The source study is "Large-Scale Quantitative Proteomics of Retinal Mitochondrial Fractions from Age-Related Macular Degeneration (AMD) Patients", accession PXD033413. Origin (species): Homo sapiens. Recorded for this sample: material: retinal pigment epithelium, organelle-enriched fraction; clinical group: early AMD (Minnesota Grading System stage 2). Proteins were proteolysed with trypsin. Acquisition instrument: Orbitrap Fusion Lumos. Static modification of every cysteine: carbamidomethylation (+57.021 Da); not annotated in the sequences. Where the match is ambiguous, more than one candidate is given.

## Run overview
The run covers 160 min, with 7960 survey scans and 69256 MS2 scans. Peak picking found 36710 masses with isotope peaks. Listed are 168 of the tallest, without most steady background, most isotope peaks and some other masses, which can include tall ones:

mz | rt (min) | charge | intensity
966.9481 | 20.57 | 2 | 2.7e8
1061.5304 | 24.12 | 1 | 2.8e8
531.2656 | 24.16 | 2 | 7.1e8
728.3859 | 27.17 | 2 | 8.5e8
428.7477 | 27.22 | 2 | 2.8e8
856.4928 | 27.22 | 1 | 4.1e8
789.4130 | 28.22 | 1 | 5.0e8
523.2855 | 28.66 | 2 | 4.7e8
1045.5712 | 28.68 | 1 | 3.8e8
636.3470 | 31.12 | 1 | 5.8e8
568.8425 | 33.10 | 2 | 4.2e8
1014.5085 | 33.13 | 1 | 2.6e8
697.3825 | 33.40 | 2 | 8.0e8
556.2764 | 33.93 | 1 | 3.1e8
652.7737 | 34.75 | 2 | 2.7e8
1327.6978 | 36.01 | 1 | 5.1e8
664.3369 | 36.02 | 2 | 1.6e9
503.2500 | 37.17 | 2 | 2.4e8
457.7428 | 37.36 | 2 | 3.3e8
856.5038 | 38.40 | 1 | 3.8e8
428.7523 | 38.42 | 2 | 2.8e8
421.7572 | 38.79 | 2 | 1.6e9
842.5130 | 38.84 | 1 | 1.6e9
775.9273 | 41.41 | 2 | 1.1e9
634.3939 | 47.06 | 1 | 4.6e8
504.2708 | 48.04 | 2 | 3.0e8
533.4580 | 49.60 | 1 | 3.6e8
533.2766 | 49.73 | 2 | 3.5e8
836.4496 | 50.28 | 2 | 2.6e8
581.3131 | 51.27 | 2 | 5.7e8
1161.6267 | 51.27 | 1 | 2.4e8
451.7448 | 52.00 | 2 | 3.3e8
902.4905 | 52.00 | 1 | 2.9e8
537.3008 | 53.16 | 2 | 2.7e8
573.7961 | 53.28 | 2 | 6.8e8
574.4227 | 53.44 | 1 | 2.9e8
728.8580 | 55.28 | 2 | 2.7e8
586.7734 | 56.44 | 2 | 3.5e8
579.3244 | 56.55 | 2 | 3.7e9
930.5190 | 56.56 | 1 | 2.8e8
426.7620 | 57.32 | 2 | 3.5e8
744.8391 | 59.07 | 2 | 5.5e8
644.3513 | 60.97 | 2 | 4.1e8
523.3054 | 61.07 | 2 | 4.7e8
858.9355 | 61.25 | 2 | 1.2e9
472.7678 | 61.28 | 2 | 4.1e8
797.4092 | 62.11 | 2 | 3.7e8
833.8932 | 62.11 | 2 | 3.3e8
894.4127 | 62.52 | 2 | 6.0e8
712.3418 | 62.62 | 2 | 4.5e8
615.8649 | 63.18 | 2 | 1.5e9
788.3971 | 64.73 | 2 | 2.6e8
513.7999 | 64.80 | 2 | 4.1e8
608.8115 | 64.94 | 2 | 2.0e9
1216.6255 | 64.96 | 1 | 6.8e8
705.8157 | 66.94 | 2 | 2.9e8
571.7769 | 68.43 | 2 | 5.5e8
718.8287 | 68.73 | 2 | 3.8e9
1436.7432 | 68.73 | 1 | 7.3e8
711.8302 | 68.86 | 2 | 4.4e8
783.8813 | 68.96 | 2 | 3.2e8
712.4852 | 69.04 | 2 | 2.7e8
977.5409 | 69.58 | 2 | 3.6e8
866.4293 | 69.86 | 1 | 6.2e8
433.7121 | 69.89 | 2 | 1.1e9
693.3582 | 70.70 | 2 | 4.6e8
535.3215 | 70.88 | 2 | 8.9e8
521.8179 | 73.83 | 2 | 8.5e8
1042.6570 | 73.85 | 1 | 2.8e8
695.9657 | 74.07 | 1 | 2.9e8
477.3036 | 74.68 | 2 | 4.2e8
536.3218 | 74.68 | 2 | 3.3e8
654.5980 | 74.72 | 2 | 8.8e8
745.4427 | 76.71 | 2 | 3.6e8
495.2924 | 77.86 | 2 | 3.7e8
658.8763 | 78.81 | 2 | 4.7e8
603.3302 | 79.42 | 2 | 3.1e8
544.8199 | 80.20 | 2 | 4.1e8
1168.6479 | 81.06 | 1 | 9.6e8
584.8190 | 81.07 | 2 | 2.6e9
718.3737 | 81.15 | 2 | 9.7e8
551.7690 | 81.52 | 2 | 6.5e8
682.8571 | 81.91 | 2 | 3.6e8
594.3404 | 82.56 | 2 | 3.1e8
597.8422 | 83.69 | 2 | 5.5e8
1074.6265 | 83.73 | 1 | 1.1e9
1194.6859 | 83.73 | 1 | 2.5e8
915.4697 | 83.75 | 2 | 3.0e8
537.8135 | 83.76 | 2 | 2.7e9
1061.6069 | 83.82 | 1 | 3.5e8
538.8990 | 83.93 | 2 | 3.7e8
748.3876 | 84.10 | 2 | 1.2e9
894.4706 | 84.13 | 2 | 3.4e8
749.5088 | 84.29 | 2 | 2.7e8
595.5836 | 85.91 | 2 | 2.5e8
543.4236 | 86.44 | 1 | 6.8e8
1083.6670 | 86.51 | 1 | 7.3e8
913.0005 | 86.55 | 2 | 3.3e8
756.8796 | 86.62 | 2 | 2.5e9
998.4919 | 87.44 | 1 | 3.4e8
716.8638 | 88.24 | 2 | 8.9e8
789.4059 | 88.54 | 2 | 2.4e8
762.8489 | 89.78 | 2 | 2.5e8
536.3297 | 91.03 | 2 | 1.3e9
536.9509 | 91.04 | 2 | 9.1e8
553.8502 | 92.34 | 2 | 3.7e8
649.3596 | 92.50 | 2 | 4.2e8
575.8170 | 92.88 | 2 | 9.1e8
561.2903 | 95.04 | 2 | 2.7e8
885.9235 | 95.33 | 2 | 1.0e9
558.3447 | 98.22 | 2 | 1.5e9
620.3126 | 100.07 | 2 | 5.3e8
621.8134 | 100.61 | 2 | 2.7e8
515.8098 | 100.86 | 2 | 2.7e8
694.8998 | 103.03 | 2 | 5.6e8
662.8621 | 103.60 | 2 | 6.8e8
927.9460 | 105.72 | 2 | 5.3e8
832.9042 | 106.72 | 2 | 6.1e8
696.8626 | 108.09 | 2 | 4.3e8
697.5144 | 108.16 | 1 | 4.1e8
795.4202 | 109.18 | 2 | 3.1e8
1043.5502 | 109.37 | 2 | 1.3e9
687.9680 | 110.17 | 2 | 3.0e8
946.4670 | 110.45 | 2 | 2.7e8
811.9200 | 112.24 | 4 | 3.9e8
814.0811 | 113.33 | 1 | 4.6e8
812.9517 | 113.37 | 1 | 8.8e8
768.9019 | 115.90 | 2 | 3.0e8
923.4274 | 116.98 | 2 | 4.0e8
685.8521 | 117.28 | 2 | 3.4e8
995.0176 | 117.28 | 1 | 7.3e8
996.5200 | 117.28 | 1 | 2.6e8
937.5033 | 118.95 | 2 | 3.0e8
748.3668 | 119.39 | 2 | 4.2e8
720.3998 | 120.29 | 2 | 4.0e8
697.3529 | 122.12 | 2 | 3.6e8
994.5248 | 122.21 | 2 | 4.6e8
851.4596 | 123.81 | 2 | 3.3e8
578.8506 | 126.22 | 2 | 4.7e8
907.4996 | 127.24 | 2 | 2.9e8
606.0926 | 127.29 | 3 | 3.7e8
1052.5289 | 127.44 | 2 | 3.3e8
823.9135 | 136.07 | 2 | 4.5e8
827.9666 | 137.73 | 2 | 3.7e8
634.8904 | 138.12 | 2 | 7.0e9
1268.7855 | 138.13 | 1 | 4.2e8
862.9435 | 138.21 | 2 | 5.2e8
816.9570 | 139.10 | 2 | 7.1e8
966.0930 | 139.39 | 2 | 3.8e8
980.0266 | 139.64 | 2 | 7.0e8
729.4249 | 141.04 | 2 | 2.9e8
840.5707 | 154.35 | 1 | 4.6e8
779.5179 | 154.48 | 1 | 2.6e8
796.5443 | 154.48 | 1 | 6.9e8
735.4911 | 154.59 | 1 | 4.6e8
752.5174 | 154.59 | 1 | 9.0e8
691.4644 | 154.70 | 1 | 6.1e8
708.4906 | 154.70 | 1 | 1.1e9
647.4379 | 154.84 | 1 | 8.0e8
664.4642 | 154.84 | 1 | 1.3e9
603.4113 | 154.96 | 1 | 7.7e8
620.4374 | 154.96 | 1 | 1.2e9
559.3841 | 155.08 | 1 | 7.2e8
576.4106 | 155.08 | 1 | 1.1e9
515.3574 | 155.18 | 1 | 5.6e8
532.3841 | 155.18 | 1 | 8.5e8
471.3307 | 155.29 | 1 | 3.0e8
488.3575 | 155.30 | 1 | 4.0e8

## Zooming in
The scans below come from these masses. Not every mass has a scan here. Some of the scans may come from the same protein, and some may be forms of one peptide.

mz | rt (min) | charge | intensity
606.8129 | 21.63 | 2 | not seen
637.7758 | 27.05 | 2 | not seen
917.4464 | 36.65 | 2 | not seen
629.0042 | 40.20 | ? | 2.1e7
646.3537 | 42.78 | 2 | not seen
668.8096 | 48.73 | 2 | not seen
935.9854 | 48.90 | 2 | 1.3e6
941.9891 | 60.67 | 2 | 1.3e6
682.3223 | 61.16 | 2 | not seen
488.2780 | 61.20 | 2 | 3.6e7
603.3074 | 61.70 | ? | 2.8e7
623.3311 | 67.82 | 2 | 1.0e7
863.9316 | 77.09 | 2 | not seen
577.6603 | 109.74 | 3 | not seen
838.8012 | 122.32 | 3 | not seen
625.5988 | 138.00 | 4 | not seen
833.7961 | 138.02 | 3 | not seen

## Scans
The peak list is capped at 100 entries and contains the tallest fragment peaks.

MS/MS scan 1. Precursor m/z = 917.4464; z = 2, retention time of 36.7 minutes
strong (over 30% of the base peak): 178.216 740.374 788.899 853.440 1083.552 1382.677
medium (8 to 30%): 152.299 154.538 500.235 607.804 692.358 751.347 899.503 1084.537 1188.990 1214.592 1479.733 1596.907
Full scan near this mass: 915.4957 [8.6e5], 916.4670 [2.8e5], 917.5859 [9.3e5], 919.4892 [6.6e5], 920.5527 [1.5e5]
Candidate sequences:
* AADPPPAMPQAAGAGGPTTR	0.90
Marked peaks: y13++ 607.804; y16++ 740.374; b8+ 751.347; y17++ 788.899; y12+ 1083.552; y13+ 1214.592; y15+ 1382.677; y16+ 1479.733

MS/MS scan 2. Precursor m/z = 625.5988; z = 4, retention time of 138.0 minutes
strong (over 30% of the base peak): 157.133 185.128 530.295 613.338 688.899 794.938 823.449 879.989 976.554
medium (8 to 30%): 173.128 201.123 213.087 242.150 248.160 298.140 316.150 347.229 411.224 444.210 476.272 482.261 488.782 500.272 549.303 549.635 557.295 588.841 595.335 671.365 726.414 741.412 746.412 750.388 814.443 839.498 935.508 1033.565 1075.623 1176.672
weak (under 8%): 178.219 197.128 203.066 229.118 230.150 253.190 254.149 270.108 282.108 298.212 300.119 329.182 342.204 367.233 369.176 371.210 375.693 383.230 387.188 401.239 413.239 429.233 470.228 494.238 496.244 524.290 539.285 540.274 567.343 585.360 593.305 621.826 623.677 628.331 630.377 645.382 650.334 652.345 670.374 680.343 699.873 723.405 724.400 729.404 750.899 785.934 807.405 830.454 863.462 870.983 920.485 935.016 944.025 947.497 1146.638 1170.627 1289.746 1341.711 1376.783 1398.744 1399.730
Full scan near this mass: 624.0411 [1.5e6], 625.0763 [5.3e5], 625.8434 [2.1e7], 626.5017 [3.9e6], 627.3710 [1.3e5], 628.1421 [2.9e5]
Candidate sequences:
* ALLDSLQLGPDSLTVHLIHEVTK	0.99
Marked peaks: a2+ 157.133; internal SL-CO 173.128; b2+ 185.128; internal SL 201.123; internal DS 203.066; internal PD 213.087; internal LD 229.118; y2-H2O+ 230.150; internal LQ 242.150; y2+ 248.160; internal GPD 270.108; internal PDS-H2O 282.108; internal LDS-H2O 298.140; b3+ 298.212; internal PDS 300.119; internal LDS 316.150; internal SLQ 329.182; internal LLD 342.204; y3+ 347.229; internal SLTV 401.239; b4+ 413.239; internal LLDS 429.233; internal DSLQ 444.210; y4+ 476.272; b5-H2O+ 482.261; y8++ 488.782; b5+ 500.272; y14+++ 530.295; y15+++ 549.303; y15+++ iso1 549.635; y10++ 588.841; y11++ 645.382; y12++ 688.899; b7-H2O+ 723.405; y6+ 726.414; b7+ 741.412; y13++ 746.412; y14-H2O++ 785.934; y14++ 794.938; y15-H2O++ 814.443; y15++ 823.449; y7+ 839.498; y16-H2O++ 870.983; y16++ 879.989; b18++ 944.025; y8+ 976.554; y9+ 1075.623; y10+ 1176.672; y11+ 1289.746; y12+ 1376.783

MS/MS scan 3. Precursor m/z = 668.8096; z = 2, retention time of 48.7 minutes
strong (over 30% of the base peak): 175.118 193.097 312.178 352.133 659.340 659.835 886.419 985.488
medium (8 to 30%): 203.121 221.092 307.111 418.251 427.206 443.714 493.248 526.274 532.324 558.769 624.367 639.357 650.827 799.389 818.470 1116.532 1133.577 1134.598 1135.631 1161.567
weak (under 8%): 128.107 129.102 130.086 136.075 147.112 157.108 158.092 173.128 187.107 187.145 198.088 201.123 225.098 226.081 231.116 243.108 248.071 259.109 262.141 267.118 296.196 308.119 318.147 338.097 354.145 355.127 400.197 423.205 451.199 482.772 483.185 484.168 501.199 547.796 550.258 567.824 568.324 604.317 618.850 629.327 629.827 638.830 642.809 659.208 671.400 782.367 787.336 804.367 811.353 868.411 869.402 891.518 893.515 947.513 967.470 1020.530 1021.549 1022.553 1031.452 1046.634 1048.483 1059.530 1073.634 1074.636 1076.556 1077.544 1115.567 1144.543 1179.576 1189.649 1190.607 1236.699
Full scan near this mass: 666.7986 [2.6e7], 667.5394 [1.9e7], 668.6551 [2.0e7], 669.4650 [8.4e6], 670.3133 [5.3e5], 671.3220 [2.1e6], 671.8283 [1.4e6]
Candidate sequences:
* GYMVSCLVDHR	0.99
Marked peaks: Y immonium 136.075; y1-H2O+ 157.108; y1-NH3+ 158.092; y1+ 175.118; internal VS 187.107; a2+ 193.097; internal MV-CO 203.121; b2+ 221.092; internal MV 231.116; internal SC 248.071; y2+ 312.178; internal MVS 318.147; b3+ 352.133; y6++ 400.197; a4+ 423.205; y3+ 427.206; y7++ 443.714; b4+ 451.199; y8++ 493.248; y4+ 526.274; y9-NH3++ 550.258; y9++ 558.769; y5+ 639.357; y6-NH3+ 782.367; y6+ 799.389; b7+ 811.353; y7-H2O+ 868.411; y7-NH3+ 869.402; y7+ 886.419; y8-H2O+ 967.470; y8+ 985.488; y9+ 1116.532

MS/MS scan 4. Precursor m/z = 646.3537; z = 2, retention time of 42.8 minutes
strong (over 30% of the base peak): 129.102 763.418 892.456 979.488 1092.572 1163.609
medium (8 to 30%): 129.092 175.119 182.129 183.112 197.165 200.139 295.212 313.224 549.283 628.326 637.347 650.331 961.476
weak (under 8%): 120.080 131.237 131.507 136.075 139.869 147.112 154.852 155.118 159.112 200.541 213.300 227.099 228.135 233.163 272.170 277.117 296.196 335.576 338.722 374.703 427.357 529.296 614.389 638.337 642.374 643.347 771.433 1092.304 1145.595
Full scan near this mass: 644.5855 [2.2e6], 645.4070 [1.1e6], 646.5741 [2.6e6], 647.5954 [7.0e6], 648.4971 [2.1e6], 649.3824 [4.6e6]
Candidate sequences:
* KALSELTTCLR	0.99
Marked peaks: y1+ 175.119; b2-H2O+ 182.129; b2-NH3+ 183.112; b2+ 200.139; b3-H2O+ 295.212; b3-NH3+ 296.196; b3+ 313.224; b5+ 529.296; y4+ 549.283; precursor-H2O++ 637.347; y5+ 650.331; y6+ 763.418; y7+ 892.456; y8-H2O+ 961.476; y8+ 979.488; y9+ 1092.572; y10-H2O+ 1145.595; y10+ 1163.609

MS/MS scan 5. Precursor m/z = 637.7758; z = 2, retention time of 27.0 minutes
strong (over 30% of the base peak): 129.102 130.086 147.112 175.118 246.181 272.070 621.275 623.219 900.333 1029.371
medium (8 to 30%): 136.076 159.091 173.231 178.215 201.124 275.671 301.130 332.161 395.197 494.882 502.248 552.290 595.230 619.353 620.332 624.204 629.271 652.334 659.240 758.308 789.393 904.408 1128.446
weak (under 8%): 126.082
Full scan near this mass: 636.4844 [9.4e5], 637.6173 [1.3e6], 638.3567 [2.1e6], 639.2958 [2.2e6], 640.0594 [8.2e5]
Candidate sequences:
* (-17.03)-QCVDHYNEVK	0.99
Marked peaks: y1-H2O+ 129.102; y1-NH3+ 130.086; Y immonium 136.076; y1+ 147.112; y2+ 246.181; b2+ 272.070; internal HY 301.130; y6++ 395.197; y8++ 502.248; a5+ 595.230; b5+ 623.219; precursor-NH3++ 629.271; y5+ 652.334; y6+ 789.393; b7+ 900.333; y7+ 904.408; b8+ 1029.371; b9+ 1128.446

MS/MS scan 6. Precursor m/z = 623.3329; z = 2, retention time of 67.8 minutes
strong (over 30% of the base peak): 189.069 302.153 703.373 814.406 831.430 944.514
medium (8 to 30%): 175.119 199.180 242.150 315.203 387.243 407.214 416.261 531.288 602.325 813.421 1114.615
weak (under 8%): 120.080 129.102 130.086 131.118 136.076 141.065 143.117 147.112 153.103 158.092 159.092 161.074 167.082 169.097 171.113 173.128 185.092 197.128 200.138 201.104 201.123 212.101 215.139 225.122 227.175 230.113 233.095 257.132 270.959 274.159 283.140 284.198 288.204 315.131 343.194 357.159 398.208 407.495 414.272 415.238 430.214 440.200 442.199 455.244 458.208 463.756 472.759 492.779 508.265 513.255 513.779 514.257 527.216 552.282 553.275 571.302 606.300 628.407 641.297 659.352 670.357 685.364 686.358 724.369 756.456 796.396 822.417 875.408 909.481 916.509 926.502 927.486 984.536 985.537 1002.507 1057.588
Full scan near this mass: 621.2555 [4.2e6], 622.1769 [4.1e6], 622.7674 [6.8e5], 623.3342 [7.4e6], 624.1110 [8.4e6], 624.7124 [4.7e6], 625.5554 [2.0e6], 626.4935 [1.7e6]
Candidate sequences:
* MGLIQTADQLR	0.99
Marked peaks: internal GL-CO 143.117; y1-NH3+ 158.092; a2+ 161.074; internal GL 171.113; y1+ 175.119; b2+ 189.069; internal LI-CO 199.180; internal QT-H2O 212.101; internal LI 227.175; internal QT 230.113; internal IQ 242.150; a3+ 274.159; internal GLI 284.198; y2+ 288.204; b3+ 302.153; internal ADQ 315.131; internal IQT 343.194; a4+ 387.243; y7-H2O++ 407.214; b4+ 415.238; y3+ 416.261; y8-H2O++ 463.756; y8++ 472.759; y4-NH3+ 514.257; y4+ 531.288; y5+ 602.325; y6-H2O+ 685.364; y6+ 703.373; y7-H2O+ 813.421; y7-NH3+ 814.406; y7+ 831.430; y8-H2O+ 926.502; y8-NH3+ 927.486; y8+ 944.514; y10+ 1114.615

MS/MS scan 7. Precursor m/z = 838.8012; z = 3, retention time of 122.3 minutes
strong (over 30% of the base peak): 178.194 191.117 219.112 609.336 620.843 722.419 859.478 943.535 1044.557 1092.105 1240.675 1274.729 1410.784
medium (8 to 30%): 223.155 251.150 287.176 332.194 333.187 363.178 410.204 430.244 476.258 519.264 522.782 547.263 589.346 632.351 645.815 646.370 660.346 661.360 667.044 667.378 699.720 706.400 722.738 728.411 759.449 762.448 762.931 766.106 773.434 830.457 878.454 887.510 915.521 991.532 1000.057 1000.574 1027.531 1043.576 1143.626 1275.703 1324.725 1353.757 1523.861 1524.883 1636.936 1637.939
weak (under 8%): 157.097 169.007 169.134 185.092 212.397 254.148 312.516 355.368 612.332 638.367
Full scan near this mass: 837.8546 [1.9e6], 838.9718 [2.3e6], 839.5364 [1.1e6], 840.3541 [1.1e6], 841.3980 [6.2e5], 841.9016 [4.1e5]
Candidate sequences:
* FALPSPQHILGLPVGQHIYLSAR	0.99
Marked peaks: internal VG 157.097; internal PS 185.092; a2+ 191.117; b2+ 219.112; internal HI-CO 223.155; internal HI 251.150; internal PVG 254.148; b3+ 332.194; y3+ 333.187; internal PQH 363.178; internal PSPQ 410.204; y7++ 430.244; internal PQHI 476.258; internal PVGQH 519.264; y9++ 522.782; internal PSPQH 547.263; internal PQHIL 589.346; y5+ 609.336; y11-NH3++ 612.332; y11++ 620.843; internal PVGQHI 632.351; internal PQHILG 646.370; internal PSPQHI 660.346; y6+ 722.419; y20+++ 728.411; y14++ 762.448; y21+++ 766.106; y7+ 859.478; b8+ 878.454; y16++ 887.510; b9+ 991.532; y18++ 1000.057; y9-NH3+ 1027.531; y19++ 1043.576; y9+ 1044.557; y20++ 1092.105; y10+ 1143.626; y11+ 1240.675; b12+ 1274.729; y12+ 1353.757; y13+ 1410.784; y14+ 1523.861; y15+ 1636.936; y15+ iso1 1637.939

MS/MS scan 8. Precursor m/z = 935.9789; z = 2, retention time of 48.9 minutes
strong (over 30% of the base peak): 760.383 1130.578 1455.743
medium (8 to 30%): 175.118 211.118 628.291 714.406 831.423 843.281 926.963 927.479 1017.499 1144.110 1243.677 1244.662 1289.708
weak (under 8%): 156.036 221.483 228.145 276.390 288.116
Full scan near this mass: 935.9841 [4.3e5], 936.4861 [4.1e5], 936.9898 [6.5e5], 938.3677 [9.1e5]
Candidate sequences:
* (+42.01)-SGTKPDILWAPHHVDR	0.99
Marked peaks: y1+ 175.118; b3+ 288.116; b6+ 628.291; y6+ 760.383; y7+ 831.423; precursor-H2O++ 926.963; y8+ 1017.499; y9+ 1130.578; y10+ 1243.677; y12+ 1455.743

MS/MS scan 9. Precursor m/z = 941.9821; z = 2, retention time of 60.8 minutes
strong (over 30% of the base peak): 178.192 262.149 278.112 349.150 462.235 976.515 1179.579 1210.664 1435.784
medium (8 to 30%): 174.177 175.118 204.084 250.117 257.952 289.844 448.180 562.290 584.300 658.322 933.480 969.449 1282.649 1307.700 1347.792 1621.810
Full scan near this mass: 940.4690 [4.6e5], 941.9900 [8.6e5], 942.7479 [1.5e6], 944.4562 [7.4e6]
Candidate sequences:
* MCRPQPALQSLPLESR	0.90
Marked peaks: y1+ 175.118; y2+ 262.149; b3+ 448.180; y5-NH3+ 584.300; y11+ 1210.664; y13+ 1435.784; b14+ 1621.810

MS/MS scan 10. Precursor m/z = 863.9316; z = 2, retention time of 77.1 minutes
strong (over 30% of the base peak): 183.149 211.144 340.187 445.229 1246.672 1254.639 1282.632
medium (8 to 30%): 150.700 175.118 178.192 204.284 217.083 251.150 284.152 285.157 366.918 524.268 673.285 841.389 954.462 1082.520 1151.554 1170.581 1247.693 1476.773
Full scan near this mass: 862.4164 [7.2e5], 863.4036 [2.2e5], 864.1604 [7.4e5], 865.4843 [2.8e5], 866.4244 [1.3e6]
Candidate sequences:
* MCRPQPALQSLPLES	0.90
Marked peaks: y2-H2O+ 217.083; internal PLE 340.187; y4+ 445.229; b5+ 673.285; b7+ 841.389; b8+ 954.462; b9+ 1082.520; b10-H2O+ 1151.554; a11+ 1254.639; b11+ 1282.632

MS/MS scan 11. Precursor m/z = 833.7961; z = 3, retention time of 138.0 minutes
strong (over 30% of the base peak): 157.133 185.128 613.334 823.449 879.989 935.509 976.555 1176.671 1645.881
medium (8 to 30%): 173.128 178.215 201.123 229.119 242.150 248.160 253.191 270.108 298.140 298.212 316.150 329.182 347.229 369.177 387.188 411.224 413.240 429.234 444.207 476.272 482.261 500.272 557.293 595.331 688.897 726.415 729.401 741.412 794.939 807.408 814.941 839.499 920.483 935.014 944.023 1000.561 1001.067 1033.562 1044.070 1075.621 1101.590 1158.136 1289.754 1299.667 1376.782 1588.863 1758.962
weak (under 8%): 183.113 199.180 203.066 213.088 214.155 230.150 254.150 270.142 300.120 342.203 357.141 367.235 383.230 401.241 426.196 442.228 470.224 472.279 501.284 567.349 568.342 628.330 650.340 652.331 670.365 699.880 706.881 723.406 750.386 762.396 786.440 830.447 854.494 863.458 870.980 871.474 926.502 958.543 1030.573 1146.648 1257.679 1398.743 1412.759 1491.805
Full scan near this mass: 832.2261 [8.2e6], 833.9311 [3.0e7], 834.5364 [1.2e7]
The same neutral mass as scan 2, in a different charge state and at about the same time. The peaks in common include that scan's y9+, y10+, y11+, y12+, y12++, y14++, y15++ and y16++.
Candidate sequences:
* ALLDSLQLGPDSLTVHLIHEVTK	0.99
Marked peaks: a2+ 157.133; internal SL-CO 173.128; internal SL-H2O 183.113; b2+ 185.128; internal SL 201.123; internal DS 203.066; internal PD 213.088; internal LQ-CO 214.155; internal LD 229.119; y2-H2O+ 230.150; internal LQ 242.150; y2+ 248.160; internal GPD 270.108; internal LDS-H2O 298.140; b3+ 298.212; internal PDS 300.120; internal LDS 316.150; internal SLQ 329.182; internal LLD 342.203; y3+ 347.229; internal GPDS 357.141; internal SLTV 401.241; b4+ 413.240; internal LLDS 429.234; internal DSLQ 444.207; a5+ 472.279; y4+ 476.272; b5-H2O+ 482.261; b5+ 500.272; y5+ 613.334; y12++ 688.897; b7-H2O+ 723.406; y6+ 726.415; b7+ 741.412; y14++ 794.939; y15-NH3++ 814.941; y15++ 823.449; y7+ 839.499; b8+ 854.494; y16-H2O++ 870.980; y16-NH3++ 871.474; y16++ 879.989; b18-H2O++ 935.014; b18-NH3++ 935.509; b18++ 944.023; y8-H2O+ 958.543; y8+ 976.555; y18++ 1000.561; y18++ iso1 1001.067; y19++ 1044.070; y9+ 1075.621; y20++ 1101.590; y21++ 1158.136; y10+ 1176.671; y11+ 1289.754; y12+ 1376.782; y13+ 1491.805; y14+ 1588.863; y15+ 1645.881; y16+ 1758.962

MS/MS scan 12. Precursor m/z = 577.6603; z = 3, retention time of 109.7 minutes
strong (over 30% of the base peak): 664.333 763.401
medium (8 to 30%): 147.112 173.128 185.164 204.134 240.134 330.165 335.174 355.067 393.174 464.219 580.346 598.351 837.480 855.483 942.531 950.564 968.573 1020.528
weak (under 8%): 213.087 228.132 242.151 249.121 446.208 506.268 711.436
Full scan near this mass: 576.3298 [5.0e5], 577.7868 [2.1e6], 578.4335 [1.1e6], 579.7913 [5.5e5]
Candidate sequences:
* EKIQVLGSLVSLEMGK	0.99
Marked peaks: y1+ 147.112; y2+ 204.134; internal QV 228.132; b2-H2O+ 240.134; internal IQ 242.151; internal SLE 330.165; y3+ 335.174; y4-H2O+ 446.208; y4+ 464.219; b5-H2O+ 580.346; b5+ 598.351; y6+ 664.333; b6+ 711.436; y7+ 763.401; b8-H2O+ 837.480; b8+ 855.483; b9-H2O+ 950.564; b9+ 968.573; y10+ 1020.528

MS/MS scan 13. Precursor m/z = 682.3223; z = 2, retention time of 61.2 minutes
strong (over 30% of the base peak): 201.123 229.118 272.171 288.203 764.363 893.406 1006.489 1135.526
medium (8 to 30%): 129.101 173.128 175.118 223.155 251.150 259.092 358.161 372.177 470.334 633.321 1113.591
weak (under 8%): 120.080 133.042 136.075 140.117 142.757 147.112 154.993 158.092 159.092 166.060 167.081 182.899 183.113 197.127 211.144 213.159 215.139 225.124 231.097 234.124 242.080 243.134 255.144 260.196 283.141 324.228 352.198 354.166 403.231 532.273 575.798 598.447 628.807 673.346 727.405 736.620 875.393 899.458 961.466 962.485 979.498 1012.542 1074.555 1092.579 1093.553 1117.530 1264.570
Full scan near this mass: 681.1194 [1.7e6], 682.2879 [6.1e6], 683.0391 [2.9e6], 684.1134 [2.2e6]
Candidate sequences:
* VEELEMTEDIR	0.99
Marked peaks: y1-NH3+ 158.092; y1+ 175.118; a2+ 201.123; internal EL-CO 215.139; internal EL-H2O 225.124; b2+ 229.118; internal TE 231.097; internal EL 243.134; internal EE 259.092; y2+ 288.203; internal EEL-H2O 354.166; b3+ 358.161; internal EEL 372.177; y3+ 403.231; y4+ 532.273; y5+ 633.321; y6+ 764.363; y7-H2O+ 875.393; y7+ 893.406; y8+ 1006.489; y9-H2O+ 1117.530; y9+ 1135.526; y10+ 1264.570

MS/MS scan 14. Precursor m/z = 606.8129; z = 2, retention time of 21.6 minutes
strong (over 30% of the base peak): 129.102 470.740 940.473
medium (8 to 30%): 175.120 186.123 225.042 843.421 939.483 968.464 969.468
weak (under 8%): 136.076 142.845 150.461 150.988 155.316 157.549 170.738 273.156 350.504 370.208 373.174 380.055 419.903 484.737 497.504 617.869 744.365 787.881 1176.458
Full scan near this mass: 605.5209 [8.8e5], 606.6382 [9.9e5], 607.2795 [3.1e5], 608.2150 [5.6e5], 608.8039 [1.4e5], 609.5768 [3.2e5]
Candidate sequences:
* GKSPYDPRHR	0.98
Marked peaks: Y immonium 136.076; y1+ 175.120; b2+ 186.123; b3+ 273.156; b4+ 370.208; b7++ 373.174; y7++ 470.740; y6+ 843.421; y7+ 940.473

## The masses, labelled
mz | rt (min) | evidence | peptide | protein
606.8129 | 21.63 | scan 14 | GKSPYDPRHR | SEMA3B
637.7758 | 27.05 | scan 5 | (-17.03)-QCVDHYNEVK | NDUFA10
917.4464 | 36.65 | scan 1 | AADPPPAMPQAAGAGGPTTR | SLC25A16
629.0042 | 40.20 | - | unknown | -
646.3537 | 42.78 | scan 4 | KALSELTTCLR | STIM2
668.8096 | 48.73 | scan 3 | GYMVSCLVDHR | GLG1
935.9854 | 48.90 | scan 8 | (+42.01)-SGTKPDILWAPHHVDR | MIOS
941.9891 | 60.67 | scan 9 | MCRPQPALQSLPLESR | SEMA3B
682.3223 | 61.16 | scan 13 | VEELEMTEDIR | GLG1
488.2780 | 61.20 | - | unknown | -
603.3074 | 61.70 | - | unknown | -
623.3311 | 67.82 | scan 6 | MGLIQTADQLR | PTPN1
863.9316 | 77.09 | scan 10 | MCRPQPALQSLPLES | SEMA3B
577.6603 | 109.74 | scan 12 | EKIQVLGSLVSLEMGK | ALDH7A1
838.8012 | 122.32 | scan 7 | FALPSPQHILGLPVGQHIYLSAR | CYB5R3
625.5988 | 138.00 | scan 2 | ALLDSLQLGPDSLTVHLIHEVTK | GANAB
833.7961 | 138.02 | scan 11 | ALLDSLQLGPDSLTVHLIHEVTK | GANAB

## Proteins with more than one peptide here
- Scans 3 and 13: 2 peptides of Golgi apparatus protein 1 (GLG1, Q92896). These scans cover residues 198-208 and 807-817 of its 1179 residues.
- Scans 9, 10 and 14: 3 peptides of Semaphorin-3B (SEMA3B, Q13214). These scans cover residues 166-175 and 709-724 of its 749 residues.